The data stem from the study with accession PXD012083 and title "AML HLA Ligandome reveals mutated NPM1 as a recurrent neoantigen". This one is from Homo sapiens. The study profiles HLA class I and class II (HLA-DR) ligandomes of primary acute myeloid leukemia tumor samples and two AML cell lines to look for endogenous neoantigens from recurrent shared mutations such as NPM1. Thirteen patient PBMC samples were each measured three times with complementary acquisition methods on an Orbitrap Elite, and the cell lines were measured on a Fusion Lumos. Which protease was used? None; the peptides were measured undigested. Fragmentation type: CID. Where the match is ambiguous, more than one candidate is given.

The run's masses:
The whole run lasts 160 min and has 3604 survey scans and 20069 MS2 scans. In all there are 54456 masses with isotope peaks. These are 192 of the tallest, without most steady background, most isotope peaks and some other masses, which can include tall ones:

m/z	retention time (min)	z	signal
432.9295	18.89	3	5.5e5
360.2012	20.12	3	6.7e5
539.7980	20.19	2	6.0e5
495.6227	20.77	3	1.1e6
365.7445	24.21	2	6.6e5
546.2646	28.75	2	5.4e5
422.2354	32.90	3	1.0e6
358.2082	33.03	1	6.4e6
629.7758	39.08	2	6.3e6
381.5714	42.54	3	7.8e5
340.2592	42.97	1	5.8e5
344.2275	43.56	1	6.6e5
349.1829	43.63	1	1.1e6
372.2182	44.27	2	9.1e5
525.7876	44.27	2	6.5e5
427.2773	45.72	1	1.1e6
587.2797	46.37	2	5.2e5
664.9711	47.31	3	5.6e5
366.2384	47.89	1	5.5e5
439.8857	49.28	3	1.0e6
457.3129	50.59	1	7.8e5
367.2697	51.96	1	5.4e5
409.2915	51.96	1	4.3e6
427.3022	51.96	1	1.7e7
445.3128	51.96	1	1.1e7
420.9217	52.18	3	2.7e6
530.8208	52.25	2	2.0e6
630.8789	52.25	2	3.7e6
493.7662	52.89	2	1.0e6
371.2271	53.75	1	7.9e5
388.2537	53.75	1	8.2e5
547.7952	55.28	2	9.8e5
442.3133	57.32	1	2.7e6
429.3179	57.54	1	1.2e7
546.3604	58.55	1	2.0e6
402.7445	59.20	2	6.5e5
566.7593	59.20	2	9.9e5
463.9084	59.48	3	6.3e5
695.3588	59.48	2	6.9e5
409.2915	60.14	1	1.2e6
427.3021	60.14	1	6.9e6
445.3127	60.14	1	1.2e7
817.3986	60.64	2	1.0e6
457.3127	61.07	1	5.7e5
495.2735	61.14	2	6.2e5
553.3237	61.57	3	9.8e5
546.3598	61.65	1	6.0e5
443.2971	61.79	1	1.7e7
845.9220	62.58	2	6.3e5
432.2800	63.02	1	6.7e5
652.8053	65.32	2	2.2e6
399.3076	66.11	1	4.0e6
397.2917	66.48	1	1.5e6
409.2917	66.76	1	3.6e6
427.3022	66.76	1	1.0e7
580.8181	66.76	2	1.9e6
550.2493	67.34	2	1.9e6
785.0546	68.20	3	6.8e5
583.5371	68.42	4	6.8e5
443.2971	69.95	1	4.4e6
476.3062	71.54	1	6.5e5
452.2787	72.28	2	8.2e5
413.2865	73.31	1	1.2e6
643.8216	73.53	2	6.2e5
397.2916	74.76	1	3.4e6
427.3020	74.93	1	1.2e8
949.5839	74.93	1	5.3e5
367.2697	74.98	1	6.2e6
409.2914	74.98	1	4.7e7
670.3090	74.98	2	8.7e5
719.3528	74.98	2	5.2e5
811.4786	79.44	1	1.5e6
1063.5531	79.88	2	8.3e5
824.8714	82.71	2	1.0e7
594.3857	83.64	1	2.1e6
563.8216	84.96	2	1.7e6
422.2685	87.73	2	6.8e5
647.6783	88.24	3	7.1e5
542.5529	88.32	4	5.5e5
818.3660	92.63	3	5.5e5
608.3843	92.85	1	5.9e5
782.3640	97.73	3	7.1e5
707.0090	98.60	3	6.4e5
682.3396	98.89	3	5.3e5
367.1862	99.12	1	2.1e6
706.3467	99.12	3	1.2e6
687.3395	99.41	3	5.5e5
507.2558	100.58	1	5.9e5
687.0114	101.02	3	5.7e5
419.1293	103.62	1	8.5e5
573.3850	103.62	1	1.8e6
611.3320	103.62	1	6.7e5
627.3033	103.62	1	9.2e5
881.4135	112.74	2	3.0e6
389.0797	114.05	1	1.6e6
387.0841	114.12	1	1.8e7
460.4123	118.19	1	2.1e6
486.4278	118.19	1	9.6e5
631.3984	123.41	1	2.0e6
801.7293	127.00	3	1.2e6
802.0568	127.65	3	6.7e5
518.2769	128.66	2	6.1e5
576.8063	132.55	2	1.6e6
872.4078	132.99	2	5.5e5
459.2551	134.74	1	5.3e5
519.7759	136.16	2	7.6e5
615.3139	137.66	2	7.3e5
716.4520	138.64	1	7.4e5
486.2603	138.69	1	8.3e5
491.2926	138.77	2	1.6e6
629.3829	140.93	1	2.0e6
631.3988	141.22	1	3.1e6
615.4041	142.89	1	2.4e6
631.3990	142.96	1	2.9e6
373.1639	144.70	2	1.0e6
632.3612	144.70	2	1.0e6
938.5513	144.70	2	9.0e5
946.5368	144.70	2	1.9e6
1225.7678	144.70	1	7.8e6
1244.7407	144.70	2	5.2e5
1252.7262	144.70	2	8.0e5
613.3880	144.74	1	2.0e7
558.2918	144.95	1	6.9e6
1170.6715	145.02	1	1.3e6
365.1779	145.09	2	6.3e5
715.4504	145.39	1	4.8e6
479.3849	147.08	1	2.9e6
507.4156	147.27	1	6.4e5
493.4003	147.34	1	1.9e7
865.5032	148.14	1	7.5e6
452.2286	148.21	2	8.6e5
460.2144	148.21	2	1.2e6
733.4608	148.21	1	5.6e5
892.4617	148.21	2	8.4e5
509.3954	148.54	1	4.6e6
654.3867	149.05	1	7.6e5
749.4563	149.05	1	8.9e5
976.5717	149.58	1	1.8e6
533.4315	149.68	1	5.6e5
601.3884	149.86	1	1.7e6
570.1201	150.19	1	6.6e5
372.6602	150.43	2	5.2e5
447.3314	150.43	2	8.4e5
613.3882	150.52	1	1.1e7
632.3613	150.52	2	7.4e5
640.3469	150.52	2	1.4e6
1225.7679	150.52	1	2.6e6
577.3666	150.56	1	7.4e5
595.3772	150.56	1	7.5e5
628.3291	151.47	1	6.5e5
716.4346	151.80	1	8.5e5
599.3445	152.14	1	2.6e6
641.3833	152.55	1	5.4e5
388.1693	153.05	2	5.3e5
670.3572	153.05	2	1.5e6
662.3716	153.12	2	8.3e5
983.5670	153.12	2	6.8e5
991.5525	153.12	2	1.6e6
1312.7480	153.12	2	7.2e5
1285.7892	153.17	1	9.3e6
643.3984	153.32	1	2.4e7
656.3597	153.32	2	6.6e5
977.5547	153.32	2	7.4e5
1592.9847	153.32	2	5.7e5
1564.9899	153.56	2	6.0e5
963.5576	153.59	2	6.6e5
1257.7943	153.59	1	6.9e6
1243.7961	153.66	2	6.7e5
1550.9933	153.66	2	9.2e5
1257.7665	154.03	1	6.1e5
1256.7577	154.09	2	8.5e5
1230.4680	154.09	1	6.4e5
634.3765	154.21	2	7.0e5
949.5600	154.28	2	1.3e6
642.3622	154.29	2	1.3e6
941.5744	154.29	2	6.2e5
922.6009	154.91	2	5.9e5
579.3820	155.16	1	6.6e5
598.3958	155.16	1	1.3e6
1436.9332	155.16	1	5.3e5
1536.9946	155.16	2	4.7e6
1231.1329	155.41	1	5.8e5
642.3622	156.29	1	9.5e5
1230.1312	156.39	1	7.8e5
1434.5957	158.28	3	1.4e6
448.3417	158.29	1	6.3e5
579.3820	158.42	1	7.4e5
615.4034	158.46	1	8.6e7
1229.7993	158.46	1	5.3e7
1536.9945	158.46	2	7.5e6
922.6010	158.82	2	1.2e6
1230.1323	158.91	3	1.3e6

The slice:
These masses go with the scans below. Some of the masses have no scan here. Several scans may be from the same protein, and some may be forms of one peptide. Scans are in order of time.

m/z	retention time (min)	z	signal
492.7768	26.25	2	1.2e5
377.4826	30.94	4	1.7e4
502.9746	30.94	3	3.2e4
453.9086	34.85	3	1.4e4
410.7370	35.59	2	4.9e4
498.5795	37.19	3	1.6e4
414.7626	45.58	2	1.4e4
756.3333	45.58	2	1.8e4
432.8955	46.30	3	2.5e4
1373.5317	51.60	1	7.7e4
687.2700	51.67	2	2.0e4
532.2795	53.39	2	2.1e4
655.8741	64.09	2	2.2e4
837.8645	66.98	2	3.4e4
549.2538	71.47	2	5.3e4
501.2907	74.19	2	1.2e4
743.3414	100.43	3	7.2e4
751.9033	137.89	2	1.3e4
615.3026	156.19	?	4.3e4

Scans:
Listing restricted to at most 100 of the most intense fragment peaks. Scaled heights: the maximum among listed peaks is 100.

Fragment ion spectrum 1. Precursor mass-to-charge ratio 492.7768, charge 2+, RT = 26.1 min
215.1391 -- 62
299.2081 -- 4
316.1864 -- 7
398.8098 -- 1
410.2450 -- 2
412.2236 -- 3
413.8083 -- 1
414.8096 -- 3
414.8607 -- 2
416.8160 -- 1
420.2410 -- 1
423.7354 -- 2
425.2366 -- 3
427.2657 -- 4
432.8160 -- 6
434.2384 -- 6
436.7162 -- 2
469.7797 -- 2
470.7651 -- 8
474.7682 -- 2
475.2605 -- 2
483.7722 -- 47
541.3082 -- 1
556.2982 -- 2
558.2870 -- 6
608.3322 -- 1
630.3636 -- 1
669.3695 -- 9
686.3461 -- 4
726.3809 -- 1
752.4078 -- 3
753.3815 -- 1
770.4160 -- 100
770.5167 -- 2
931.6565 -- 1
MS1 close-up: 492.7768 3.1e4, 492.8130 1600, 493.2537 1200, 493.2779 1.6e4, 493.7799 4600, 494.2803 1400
Peak annotations:
mz,ion
770.4160,b9
215.1391,y2
483.7722,precursor-H2O^2
669.3695,b8
316.1864,y3
434.2384,b10^2
558.2870,y7
427.2657,b4
299.2081,b3
686.3461,y8
752.4078,b9-H2O
425.2366,b10-H2O^2
753.3815,b9-NH3
541.3082,b6
Sequence: KAVQGGGATPV, 99%
Source protein: U1 small nuclear ribonucleoprotein A (SNRPA, P09012)

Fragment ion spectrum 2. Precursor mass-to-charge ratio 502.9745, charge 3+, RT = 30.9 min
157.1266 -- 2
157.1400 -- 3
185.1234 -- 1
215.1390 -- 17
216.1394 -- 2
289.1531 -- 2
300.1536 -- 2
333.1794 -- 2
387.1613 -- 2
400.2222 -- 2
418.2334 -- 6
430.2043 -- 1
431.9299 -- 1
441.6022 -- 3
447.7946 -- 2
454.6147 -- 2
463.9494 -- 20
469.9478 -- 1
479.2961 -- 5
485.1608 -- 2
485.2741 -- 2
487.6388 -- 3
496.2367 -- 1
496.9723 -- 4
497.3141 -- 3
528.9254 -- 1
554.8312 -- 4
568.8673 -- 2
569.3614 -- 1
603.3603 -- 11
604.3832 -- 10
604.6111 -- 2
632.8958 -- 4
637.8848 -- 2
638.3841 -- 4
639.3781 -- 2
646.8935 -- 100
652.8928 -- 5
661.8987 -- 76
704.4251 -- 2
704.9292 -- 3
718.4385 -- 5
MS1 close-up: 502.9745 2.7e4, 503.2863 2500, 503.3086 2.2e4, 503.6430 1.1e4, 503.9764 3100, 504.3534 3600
Peak annotations:
mz,ion
646.8935,b12^2
661.8987,y12^2
215.1390,y2
604.3832,y11^2
479.2961,y13^3
718.4385,y13^2
652.8928,y12-H2O^2
638.3841,b12-NH3^2
496.9723,precursor-H2O^3
441.6022,y12^3
637.8848,b12-H2O^2
300.1536,b3
447.7946,y8^2
568.8673,y10^2
Sequence: ALDANKKKRAPVPV, 90%
Source protein: Interleukin enhancer-binding factor 3 (ILF3, Q12906)

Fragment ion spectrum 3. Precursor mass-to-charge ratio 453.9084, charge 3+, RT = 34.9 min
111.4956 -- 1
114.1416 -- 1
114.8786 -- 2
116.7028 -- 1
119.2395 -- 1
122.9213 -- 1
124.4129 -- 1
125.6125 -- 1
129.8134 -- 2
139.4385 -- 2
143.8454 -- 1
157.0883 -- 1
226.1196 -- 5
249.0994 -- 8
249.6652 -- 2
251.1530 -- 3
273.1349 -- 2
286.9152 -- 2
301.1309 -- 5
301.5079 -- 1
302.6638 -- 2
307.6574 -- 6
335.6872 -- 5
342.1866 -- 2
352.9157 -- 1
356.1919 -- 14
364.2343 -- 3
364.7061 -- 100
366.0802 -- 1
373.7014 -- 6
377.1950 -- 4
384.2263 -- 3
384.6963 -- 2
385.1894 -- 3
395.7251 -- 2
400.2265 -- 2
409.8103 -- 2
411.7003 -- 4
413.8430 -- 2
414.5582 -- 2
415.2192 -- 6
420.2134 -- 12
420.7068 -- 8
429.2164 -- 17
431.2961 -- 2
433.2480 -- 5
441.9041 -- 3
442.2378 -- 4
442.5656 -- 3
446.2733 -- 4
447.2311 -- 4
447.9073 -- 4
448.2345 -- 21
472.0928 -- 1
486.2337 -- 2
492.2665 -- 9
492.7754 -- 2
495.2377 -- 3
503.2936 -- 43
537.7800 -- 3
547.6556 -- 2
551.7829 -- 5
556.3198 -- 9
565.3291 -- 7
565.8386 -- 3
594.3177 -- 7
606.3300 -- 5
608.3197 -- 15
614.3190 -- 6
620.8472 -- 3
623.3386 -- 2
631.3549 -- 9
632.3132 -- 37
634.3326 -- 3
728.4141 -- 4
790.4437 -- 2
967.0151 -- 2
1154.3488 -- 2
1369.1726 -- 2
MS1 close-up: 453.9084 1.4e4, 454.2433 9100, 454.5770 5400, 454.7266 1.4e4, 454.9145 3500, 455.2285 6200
Peak annotations:
mz,ion
364.7061,y7^2
503.2936,y5
632.3132,b6
448.2345,precursor-NH3^3
429.2164,b8^2
356.1919,y7-NH3^2
420.2134,b8-H2O^2
492.2665,y10^2
556.3198,y11^2
631.3549,y6
249.0994,b2
420.7068,b8-NH3^2
614.3190,y6-NH3
307.6574,b6-H2O^2
226.1196,internal PQ
446.2733,y4
728.4141,y7
447.9073,precursor-H2O^3
377.1950,b3
384.2263,internal KPSA
486.2337,b10^2
400.2265,y8^2
Sequence: [Gln->pyro-Glu]-QHKPSAPQGGRLT, 99%
Source protein: Ras-related protein Rab-14 (RAB14, P61106)

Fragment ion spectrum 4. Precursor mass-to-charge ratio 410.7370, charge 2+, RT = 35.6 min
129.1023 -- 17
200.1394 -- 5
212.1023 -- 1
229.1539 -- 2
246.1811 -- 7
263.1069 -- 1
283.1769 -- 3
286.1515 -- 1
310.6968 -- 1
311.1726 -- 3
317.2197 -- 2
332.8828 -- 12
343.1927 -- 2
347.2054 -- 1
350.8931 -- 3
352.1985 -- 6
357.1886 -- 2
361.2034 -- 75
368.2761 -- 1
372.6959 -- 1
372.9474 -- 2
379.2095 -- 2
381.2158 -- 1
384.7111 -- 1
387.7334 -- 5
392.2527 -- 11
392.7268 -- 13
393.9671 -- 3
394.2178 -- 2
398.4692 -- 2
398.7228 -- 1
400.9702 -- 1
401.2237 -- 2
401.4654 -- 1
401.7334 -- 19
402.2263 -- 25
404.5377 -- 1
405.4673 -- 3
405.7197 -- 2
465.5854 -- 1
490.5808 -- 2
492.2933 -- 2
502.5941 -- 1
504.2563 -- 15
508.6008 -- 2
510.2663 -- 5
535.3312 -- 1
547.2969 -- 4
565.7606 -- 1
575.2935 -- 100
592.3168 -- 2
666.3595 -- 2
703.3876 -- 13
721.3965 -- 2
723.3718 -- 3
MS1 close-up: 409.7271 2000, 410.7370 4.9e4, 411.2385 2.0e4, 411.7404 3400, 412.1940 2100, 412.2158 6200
Peak annotations:
mz,ion
575.2935,b5
402.2263,precursor-NH3^2
401.7334,precursor-H2O^2
504.2563,b4
703.3876,b6
246.1811,y2
352.1985,b6^2
200.1394,internal AK
547.2969,a5
317.2197,y3
343.1927,b6-H2O^2
357.1886,b3
229.1539,y2-NH3
535.3312,y5
347.2054,internal FAK
286.1515,b2
Sequence: REAFAKV, 70%

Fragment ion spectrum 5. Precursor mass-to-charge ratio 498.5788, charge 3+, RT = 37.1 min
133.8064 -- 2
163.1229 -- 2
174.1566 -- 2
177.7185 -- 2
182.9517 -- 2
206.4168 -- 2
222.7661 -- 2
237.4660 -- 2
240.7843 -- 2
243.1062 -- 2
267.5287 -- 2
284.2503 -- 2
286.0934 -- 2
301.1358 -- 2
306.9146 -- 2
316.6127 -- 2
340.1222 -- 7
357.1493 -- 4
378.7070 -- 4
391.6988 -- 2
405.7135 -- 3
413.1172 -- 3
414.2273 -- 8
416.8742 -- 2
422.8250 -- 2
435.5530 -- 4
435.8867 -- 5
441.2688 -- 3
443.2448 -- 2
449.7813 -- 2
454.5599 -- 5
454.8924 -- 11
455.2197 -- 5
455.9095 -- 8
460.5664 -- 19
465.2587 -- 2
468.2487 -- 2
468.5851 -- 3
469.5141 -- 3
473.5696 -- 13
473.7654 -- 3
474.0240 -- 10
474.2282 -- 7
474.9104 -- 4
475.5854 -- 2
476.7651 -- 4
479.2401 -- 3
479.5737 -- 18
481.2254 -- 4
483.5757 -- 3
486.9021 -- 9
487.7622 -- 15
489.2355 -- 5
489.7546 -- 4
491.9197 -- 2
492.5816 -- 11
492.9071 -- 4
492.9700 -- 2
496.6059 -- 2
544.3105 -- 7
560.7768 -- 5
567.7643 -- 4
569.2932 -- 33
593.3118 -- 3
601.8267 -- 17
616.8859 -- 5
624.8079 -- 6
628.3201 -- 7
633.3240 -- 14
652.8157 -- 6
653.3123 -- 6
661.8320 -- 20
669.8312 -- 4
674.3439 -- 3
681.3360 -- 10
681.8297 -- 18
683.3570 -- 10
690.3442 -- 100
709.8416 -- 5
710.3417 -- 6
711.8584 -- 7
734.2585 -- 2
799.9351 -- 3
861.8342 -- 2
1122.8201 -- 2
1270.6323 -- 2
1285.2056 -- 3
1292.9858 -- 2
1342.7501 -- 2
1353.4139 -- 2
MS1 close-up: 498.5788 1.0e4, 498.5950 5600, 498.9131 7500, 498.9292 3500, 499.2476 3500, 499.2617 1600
Peak annotations:
mz,ion
690.3442,y13^2
569.2932,y10^2
661.8320,y12^2
460.5664,y13^3
479.5737,y14^3
681.8297,y13-NH3^2
487.7622,y9^2
633.3240,y11^2
492.5816,precursor-H2O^3
681.3360,b13^2
414.2273,y8^2
628.3201,y6
340.1222,b5-NH3
624.8079,y11-NH3^2
653.3123,y12-NH3^2
710.3417,y14-NH3^2
560.7768,y10-NH3^2
709.8416,b14^2
378.7070,y7^2
492.9071,precursor-NH3^3
357.1493,b5
405.7135,y8-NH3^2
479.2401,y9-NH3^2
243.1062,y3-H2O
Sequence: GGGGQYFAKPRNQGG, 99%
Source protein: Heterogeneous nuclear ribonucleoprotein A1 (HNRNPA1, P09651) (or a close relative)

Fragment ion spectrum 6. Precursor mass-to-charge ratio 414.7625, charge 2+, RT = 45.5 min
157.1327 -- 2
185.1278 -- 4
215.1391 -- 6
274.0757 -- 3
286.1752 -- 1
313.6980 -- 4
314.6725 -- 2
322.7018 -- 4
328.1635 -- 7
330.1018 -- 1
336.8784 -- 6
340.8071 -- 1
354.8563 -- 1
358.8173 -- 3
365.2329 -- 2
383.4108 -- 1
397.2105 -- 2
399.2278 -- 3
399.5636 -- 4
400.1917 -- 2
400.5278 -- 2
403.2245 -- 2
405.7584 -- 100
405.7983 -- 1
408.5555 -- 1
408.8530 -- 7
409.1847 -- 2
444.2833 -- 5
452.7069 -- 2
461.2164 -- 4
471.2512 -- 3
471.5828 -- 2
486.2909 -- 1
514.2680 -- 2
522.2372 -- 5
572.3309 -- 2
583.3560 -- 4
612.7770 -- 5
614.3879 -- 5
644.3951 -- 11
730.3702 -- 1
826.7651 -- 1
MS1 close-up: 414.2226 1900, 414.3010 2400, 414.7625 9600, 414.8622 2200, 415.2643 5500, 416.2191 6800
Peak annotations:
mz,ion
405.7584,precursor-H2O^2
644.3951,y6
215.1391,y2
614.3879,b6
444.2833,y4
322.7018,y6^2
313.6980,y6-H2O^2
185.1278,b2
157.1327,a2
486.2909,b5
286.1752,b3
Sequence: LATVTKPV, 90%
Source protein: Large ribosomal subunit protein eL6 (RPL6, Q02878)

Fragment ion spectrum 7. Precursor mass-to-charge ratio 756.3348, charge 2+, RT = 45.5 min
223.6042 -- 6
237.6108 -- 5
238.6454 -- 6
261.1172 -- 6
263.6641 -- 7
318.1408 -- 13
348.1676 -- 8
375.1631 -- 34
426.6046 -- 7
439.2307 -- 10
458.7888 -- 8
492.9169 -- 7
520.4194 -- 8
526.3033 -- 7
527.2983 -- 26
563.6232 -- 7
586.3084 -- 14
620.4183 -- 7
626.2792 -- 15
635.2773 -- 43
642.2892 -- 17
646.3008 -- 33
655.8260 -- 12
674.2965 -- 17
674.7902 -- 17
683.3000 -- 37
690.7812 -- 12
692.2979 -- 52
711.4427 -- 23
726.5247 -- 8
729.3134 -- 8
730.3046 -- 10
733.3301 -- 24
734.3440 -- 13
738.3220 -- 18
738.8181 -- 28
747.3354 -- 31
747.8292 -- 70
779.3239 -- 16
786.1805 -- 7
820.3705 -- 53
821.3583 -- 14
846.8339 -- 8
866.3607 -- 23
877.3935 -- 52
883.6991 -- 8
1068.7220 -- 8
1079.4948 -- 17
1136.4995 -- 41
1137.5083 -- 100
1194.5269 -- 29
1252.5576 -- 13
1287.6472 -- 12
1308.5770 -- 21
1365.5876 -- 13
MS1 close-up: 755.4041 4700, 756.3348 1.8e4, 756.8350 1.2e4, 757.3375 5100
Peak annotations:
mz,ion
1137.5083,b12
747.8292,precursor-NH3^2
820.3705,b9
877.3935,b10
692.2979,y8
635.2773,y7
1136.4995,y13
683.3000,b16^2
375.1631,y5
646.3008,b7
747.3354,precursor-H2O^2
1194.5269,b13
733.3301,b8
866.3607,y10
1308.5770,b15
1079.4948,y12
642.2892,y14^2
674.7902,b16-NH3^2
674.2965,b16-H2O^2
779.3239,y9
626.2792,b14^2
318.1408,y4
1365.5876,b16
261.1172,y3
Sequence: GGNFGGRSSGPYGGGGQ, 99%
Source protein: Heterogeneous nuclear ribonucleoprotein A1 (HNRNPA1, P09651) (or a close relative)

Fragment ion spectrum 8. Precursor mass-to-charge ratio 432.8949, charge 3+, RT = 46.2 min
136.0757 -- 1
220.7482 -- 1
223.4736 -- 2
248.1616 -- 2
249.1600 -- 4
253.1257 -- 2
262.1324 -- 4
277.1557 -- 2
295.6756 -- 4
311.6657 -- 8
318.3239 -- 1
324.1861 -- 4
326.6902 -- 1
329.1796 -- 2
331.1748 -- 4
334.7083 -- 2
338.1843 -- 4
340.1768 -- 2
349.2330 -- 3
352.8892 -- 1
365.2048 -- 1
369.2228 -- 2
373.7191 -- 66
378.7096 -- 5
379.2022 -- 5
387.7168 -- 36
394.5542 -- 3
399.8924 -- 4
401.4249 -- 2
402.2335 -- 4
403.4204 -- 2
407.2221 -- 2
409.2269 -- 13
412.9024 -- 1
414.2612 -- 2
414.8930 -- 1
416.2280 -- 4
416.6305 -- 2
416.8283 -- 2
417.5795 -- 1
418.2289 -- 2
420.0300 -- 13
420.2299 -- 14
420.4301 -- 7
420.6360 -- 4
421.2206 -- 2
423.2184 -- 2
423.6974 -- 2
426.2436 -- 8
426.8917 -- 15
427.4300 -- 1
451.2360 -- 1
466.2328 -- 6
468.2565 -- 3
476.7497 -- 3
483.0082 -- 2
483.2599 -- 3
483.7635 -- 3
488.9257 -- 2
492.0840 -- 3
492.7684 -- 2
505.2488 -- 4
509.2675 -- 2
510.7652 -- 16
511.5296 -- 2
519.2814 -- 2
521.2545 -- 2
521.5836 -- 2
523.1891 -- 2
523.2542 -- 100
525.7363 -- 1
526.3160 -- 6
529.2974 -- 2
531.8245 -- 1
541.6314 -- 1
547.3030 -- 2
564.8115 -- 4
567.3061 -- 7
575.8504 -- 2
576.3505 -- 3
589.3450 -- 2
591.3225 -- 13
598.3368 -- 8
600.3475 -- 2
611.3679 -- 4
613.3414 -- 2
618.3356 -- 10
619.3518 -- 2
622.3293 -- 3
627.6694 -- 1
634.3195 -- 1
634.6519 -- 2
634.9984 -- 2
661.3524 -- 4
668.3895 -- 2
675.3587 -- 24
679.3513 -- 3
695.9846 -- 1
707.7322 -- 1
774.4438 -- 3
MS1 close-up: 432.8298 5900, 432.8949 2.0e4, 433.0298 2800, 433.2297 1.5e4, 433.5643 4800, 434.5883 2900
Peak annotations:
mz,ion
523.2542,y5
387.7168,b8^2
675.3587,b7
510.7652,y11^2
426.8917,precursor-H2O^3
618.3356,b6
311.6657,y6^2
567.3061,y12^2
466.2328,y4
378.7096,b8-H2O^2
379.2022,y3
249.1600,a2
338.1843,b7^2
505.2488,y5-H2O
331.1748,y7-H2O^2
416.2280,b9^2
262.1324,y5^2
679.3513,y7
622.3293,y6
248.1616,y2
277.1557,b2
329.1796,b7-H2O^2
529.2974,b5-H2O
407.2221,b9-H2O^2
547.3030,b5
340.1768,y7^2
253.1257,y5-H2O^2
136.0757,imm Y
451.2360,b10-NH3^2
Sequence: YLRGGAGVGSMTK, 99%
Source protein: Small ribosomal subunit protein eS19 (RPS19, P39019)

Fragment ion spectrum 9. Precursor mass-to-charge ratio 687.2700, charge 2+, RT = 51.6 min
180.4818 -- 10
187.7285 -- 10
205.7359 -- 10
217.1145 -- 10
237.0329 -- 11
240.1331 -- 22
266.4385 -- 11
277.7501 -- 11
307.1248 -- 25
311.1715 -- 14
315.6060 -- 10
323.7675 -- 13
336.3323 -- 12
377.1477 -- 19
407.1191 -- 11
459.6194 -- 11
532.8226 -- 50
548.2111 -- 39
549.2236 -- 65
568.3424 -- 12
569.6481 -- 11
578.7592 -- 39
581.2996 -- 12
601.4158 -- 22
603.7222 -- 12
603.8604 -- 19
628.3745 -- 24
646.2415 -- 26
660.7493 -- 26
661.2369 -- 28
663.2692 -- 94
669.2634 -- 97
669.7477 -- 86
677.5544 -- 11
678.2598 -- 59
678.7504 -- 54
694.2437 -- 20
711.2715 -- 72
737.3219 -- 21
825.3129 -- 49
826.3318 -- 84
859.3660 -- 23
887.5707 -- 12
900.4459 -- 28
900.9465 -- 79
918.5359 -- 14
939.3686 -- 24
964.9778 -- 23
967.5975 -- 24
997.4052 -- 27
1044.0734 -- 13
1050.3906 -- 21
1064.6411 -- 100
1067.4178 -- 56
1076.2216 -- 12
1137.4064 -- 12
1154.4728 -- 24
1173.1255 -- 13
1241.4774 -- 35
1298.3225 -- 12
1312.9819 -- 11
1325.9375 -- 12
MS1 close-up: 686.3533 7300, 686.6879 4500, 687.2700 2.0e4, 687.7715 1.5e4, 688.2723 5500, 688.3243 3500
Peak annotations:
mz,ion
663.2692,y6
826.3318,y7
711.2715,b6
549.2236,y5
678.2598,precursor-H2O^2
1067.4178,b9
678.7504,precursor-NH3^2
825.3129,b7
548.2111,b5
1241.4774,b11
997.4052,y9
646.2415,y6-NH3
307.1248,y3
1154.4728,b10
939.3686,b8
1050.3906,b9-NH3
694.2437,b6-NH3
377.1477,b3
1137.4064,b10-NH3
Sequence: NDFGNYNNQSSN, 99%
Source protein: Heterogeneous nuclear ribonucleoprotein A1 (HNRNPA1, P09651) (or a close relative)

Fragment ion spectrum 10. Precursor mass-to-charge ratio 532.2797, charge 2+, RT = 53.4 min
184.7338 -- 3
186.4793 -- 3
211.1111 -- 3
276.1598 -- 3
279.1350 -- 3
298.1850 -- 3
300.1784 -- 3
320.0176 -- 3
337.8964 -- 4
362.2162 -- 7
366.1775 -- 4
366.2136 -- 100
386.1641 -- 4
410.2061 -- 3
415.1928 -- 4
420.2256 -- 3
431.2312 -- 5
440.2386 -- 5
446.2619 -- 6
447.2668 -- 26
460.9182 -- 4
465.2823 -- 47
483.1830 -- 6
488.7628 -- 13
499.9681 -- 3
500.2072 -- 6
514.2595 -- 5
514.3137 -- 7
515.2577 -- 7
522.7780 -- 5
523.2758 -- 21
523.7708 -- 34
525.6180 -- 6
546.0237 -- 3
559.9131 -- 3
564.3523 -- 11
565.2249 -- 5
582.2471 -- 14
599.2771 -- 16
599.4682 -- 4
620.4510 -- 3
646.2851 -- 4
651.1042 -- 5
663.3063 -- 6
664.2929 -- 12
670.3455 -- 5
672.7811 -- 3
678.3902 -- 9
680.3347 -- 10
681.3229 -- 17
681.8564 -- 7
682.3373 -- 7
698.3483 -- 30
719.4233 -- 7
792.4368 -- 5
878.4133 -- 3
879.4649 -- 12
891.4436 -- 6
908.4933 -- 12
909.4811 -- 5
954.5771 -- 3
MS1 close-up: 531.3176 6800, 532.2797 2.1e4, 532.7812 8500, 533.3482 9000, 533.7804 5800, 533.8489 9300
Peak annotations:
mz,ion
366.2136,y3
465.2823,y4
523.7708,precursor-NH3^2
698.3483,b7
523.2758,precursor-H2O^2
681.3229,b7-NH3
599.2771,b6
582.2471,b6-NH3
488.7628,y9^2
908.4933,b9
879.4649,y8
564.3523,y5
680.3347,b7-H2O
678.3902,y6
891.4436,b9-NH3
500.2072,b5
483.1830,b5-NH3
431.2312,y8-H2O^2
792.4368,y7
440.2386,y8^2
415.1928,internal SNNV
386.1641,b4
Sequence: SPSNNVVPIH, 99%
Source protein: Ras-related protein Rab-11A (RAB11A, P62491)

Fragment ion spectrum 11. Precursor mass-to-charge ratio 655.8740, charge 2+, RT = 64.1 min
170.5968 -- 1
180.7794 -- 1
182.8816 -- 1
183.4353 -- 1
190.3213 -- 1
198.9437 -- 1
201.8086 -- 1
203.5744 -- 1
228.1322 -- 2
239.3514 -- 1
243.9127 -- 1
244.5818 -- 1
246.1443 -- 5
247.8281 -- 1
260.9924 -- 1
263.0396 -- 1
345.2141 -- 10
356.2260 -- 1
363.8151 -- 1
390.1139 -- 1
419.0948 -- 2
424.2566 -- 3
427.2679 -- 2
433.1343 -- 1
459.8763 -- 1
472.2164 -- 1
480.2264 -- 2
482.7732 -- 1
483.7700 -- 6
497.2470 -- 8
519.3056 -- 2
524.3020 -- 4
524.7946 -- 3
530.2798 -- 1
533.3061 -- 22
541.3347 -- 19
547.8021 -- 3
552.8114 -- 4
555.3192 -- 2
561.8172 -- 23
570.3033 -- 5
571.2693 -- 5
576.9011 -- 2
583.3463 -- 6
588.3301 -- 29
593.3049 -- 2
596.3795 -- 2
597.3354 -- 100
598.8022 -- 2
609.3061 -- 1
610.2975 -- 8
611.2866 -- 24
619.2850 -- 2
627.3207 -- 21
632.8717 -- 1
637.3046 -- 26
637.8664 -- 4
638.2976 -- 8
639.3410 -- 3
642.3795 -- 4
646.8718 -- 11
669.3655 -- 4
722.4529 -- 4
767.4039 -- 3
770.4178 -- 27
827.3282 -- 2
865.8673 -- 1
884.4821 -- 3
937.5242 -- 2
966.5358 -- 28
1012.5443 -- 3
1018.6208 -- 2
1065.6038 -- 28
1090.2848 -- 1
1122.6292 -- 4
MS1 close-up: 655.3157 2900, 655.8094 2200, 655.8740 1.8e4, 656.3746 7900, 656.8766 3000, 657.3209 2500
Against scan 1, this peptide measures about 326.19 Da heavier. Shared peaks include that scan's b4, b8 and b9. Moved by the same mass, divided by the ion's charge: scan 1's b10^2 to 597.3354 (b14^2 here), y2 to 541.3347 (y6 here), y3 to 642.3795 (y7 here), y7 to 884.4821 (y11 here), y8 to 1012.5443 (y12 here).
Peak annotations:
mz,ion
597.3354,b14^2
588.3301,b14-H2O^2
966.5358,b11
1065.6038,b12
770.4178,b9
561.8172,b13^2
533.3061,b12^2
541.3347,y6
646.8718,precursor-H2O^2
345.2141,y4
483.7700,b11^2
246.1443,y3
669.3655,b8
642.3795,y7
524.3020,b12-H2O^2
552.8114,b13-H2O^2
1122.6292,b13
1012.5443,y12
524.7946,b12-NH3^2
424.2566,internal PVVGA
884.4821,y11
228.1322,y3-H2O
427.2679,b4
Sequence: KAVQGGGATPVVGAV, 99%
Source protein: U1 small nuclear ribonucleoprotein A (SNRPA, P09012)

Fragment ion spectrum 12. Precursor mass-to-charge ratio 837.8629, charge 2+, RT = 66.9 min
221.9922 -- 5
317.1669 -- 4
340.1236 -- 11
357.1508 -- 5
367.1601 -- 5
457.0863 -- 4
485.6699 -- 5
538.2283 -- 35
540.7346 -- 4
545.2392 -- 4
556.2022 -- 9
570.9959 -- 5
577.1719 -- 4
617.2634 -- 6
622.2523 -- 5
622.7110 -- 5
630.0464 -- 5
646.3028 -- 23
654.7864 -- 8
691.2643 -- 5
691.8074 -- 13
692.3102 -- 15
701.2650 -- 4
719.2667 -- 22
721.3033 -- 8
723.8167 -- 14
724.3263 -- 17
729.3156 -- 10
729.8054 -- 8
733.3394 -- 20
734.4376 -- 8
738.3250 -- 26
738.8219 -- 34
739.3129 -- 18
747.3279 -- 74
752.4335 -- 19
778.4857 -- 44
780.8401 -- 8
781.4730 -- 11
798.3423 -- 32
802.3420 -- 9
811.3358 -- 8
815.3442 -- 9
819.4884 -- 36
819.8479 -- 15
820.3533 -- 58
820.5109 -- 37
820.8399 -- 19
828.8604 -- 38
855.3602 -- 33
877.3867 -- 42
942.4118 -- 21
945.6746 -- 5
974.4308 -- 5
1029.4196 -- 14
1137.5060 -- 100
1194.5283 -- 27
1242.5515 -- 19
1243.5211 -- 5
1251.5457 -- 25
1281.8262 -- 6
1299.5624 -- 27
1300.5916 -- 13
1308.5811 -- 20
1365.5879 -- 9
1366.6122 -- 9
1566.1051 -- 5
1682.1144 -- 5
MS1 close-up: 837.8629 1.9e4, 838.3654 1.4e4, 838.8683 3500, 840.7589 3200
Against scan 7, the neutral mass is about 163.06 Da heavier. The peaks in common include scan 7's b7, b8, b9, b10, b12, b13, b15 and b16. Shifted by that mass: scan 7's y5 to 538.2283 (y6 here), y7 to 798.3423 (y8 here), y8 to 855.3602 (y9 here), y10 to 1029.4196 (y11 here), y12 to 1242.5515 (y13 here).
Peak annotations:
mz,ion
1137.5060,b12
747.3279,b17^2
820.3533,b9
877.3867,b10
828.8604,precursor-H2O^2
538.2283,y6
738.8219,b17-NH3^2
855.3602,y9
798.3423,y8
1194.5283,b13
1299.5624,y14
738.3250,b17-H2O^2
1251.5457,b14
646.3028,b7
942.4118,y10
733.3394,b8
1308.5811,b15
1242.5515,y13
1029.4196,y11
723.8167,y15^2
1365.5879,b16
654.7864,b15^2
780.8401,y16^2
617.2634,b14-H2O^2
974.4308,b11
367.1601,y3
Sequence: GGNFGGRSSGPYGGGGQY, 99%
Source protein: Heterogeneous nuclear ribonucleoprotein A1 (HNRNPA1, P09651) (or a close relative)

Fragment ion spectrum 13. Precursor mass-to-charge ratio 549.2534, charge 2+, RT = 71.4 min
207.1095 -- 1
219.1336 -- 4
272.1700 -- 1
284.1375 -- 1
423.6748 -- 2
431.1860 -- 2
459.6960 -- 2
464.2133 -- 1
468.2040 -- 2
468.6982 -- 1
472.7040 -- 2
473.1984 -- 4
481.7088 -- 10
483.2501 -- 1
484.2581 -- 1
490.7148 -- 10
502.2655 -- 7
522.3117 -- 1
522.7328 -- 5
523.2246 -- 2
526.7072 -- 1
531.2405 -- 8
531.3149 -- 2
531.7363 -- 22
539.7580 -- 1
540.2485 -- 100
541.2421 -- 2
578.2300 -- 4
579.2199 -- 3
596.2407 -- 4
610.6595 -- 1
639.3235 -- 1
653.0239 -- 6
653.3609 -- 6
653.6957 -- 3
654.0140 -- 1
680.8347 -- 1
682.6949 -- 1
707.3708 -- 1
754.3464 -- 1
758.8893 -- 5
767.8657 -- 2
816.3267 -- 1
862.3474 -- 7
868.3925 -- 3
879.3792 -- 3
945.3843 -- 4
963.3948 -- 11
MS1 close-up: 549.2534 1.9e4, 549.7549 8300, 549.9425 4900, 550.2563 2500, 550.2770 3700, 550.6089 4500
Peak annotations:
mz,ion
540.2485,precursor-H2O^2
963.3948,b8-NH3
481.7088,b8-H2O^2
490.7148,b8^2
862.3474,b7-NH3
502.2655,y4
219.1336,y2
596.2407,b5
578.2300,b5-H2O
879.3792,b7
579.2199,b5-NH3
868.3925,y7
431.1860,b7-H2O^2
484.2581,y4-H2O
284.1375,internal PW
754.3464,y6
639.3235,y5
Sequence: QTNDHPWTV, 99%
Source protein: C3a anaphylatoxin chemotactic receptor (C3AR1, Q16581)

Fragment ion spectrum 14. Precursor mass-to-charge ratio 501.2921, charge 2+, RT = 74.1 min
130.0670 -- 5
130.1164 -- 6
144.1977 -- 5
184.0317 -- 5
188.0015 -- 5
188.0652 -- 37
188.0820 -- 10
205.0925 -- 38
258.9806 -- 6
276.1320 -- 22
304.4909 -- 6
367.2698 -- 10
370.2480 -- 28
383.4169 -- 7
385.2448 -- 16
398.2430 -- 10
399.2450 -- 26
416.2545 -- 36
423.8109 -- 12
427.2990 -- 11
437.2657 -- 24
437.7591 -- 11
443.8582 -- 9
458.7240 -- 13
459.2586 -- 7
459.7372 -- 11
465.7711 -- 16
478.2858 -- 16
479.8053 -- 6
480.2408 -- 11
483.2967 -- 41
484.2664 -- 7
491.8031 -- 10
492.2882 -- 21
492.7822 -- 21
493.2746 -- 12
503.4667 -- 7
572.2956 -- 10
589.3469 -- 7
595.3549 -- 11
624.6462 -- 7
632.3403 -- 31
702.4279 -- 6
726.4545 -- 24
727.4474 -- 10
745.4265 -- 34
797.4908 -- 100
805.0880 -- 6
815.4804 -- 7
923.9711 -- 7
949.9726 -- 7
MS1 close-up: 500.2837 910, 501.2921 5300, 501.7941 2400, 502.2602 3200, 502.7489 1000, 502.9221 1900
Peak annotations:
mz,ion
797.4908,b8
745.4265,y6
632.3403,y5
370.2480,b4
399.2450,b8^2
726.4545,b7
437.2657,y7^2
276.1320,y2
492.2882,precursor-H2O^2
492.7822,precursor-NH3^2
465.7711,y8^2
595.3549,b6-H2O
Sequence: AGKIKDIAW, 99%
Source protein: WD repeat-containing protein 1 (WDR1, O75083)

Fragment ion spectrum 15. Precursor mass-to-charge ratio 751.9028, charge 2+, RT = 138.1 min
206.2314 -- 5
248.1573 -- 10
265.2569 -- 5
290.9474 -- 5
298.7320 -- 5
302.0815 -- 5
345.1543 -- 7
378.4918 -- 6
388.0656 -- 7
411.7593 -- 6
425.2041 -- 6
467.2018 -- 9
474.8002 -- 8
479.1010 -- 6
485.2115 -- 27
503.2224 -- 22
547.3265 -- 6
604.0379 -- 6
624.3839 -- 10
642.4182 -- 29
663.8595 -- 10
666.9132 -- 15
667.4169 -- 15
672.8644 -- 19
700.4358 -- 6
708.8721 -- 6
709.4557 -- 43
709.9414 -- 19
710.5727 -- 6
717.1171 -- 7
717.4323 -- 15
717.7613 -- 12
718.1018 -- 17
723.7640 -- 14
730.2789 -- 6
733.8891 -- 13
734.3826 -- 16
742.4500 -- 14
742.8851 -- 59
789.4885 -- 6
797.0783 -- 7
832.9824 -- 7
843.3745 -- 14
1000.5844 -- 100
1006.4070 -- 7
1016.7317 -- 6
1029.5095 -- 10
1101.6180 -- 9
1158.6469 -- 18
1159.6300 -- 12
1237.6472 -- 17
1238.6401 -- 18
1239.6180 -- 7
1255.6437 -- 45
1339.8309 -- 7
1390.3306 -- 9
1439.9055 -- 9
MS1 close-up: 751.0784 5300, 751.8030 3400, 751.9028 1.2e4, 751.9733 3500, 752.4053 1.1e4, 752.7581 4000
Peak annotations:
mz,ion
1000.5844,y9
742.8851,precursor-H2O^2
1255.6437,b12
642.4182,y6
485.2115,b5-H2O
503.2224,b5
672.8644,y12^2
1238.6401,b12-NH3
1158.6469,y11
1237.6472,b12-H2O
843.3745,b8-H2O
248.1573,y2
663.8595,y12-H2O^2
1101.6180,y10
345.1543,b3
789.4885,y7
Sequence: TGWGTPNFPALLKT, 99%
Source protein: Tripeptidyl-peptidase 1 (TPP1, O14773)

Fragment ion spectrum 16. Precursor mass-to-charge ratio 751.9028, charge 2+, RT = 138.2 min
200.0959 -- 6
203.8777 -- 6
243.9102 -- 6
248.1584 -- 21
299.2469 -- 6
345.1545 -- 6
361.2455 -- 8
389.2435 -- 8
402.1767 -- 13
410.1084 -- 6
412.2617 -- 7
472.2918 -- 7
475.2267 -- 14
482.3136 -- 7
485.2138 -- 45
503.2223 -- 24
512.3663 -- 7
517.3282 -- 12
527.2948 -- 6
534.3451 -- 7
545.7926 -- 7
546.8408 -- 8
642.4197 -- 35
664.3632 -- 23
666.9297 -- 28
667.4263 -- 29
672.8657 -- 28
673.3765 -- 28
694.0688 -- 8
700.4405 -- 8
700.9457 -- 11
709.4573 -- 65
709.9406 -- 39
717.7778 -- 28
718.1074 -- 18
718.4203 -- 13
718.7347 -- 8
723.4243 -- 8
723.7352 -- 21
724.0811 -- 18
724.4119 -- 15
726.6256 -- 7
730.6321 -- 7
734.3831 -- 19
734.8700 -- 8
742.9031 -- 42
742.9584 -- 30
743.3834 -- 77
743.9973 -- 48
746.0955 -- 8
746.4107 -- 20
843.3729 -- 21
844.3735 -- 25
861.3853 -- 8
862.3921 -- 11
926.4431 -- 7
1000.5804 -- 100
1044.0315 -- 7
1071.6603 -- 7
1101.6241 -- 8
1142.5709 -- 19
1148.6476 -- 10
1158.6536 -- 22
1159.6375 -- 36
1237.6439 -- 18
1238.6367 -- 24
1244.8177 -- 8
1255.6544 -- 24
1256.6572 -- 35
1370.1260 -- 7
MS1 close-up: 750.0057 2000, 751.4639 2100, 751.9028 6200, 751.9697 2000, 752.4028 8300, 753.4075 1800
Same precursor as scan 15 and at about the same time. The peaks in common include that scan's b5, b12, y2, y6, y9, y10, y11 and y12^2.
Peak annotations:
mz,ion
1000.5804,y9
743.3834,precursor-NH3^2
485.2138,b5-H2O
742.9031,precursor-H2O^2
642.4197,y6
1256.6572,b12 M+1
672.8657,y12^2
844.3735,b8-NH3
1255.6544,b12
503.2223,b5
1238.6367,b12-NH3
664.3632,y12-NH3^2
1158.6536,y11
843.3729,b8-H2O
248.1584,y2
1142.5709,b11
1237.6439,b12-H2O
475.2267,a5
402.1767,b4
361.2455,y3
861.3853,b8
1101.6241,y10
345.1545,b3
Sequence: TGWGTPNFPALLKT, 99%
Source protein: Tripeptidyl-peptidase 1 (TPP1, O14773)

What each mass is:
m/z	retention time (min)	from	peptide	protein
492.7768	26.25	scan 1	KAVQGGGATPV	SNRPA
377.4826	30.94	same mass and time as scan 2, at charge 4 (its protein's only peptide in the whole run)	ALDANKKKRAPVPV	ILF3 (rests on one peptide)
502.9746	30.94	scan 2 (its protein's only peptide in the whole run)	ALDANKKKRAPVPV	ILF3 (rests on one peptide)
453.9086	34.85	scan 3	[Gln->pyro-Glu]-QHKPSAPQGGRLT	RAB14
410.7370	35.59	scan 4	REAFAKV (uncertain)	-
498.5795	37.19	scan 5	GGGGQYFAKPRNQGG	HNRNPA1 (or a close relative)
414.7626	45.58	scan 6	LATVTKPV	RPL6
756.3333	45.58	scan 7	GGNFGGRSSGPYGGGGQ	HNRNPA1 (or a close relative)
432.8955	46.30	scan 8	YLRGGAGVGSMTK	RPS19
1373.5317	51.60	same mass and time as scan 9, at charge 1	NDFGNYNNQSSN	HNRNPA1 (or a close relative)
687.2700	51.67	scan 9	NDFGNYNNQSSN	HNRNPA1 (or a close relative)
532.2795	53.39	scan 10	SPSNNVVPIH	RAB11A
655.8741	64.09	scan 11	KAVQGGGATPVVGAV	SNRPA
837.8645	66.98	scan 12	GGNFGGRSSGPYGGGGQY	HNRNPA1 (or a close relative)
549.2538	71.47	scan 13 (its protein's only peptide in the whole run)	QTNDHPWTV	C3AR1 (rests on one peptide)
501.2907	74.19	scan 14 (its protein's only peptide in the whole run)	AGKIKDIAW	WDR1 (rests on one peptide)
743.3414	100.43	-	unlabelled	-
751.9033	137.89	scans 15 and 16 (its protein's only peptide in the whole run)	TGWGTPNFPALLKT	TPP1 (rests on one peptide)
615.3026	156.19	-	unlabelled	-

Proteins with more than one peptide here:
- Scans 1 and 11: 2 peptides of U1 small nuclear ribonucleoprotein A (SNRPA, P09012). These scans cover residues 123-137 of its 282 residues.
- Scans 5, 7, 9 and 12: 4 peptides of Heterogeneous nuclear ribonucleoprotein A1 (HNRNPA1, P09651). These scans cover residues 313-324 and 330-356 of its 372 residues. Each could also come from a close relative.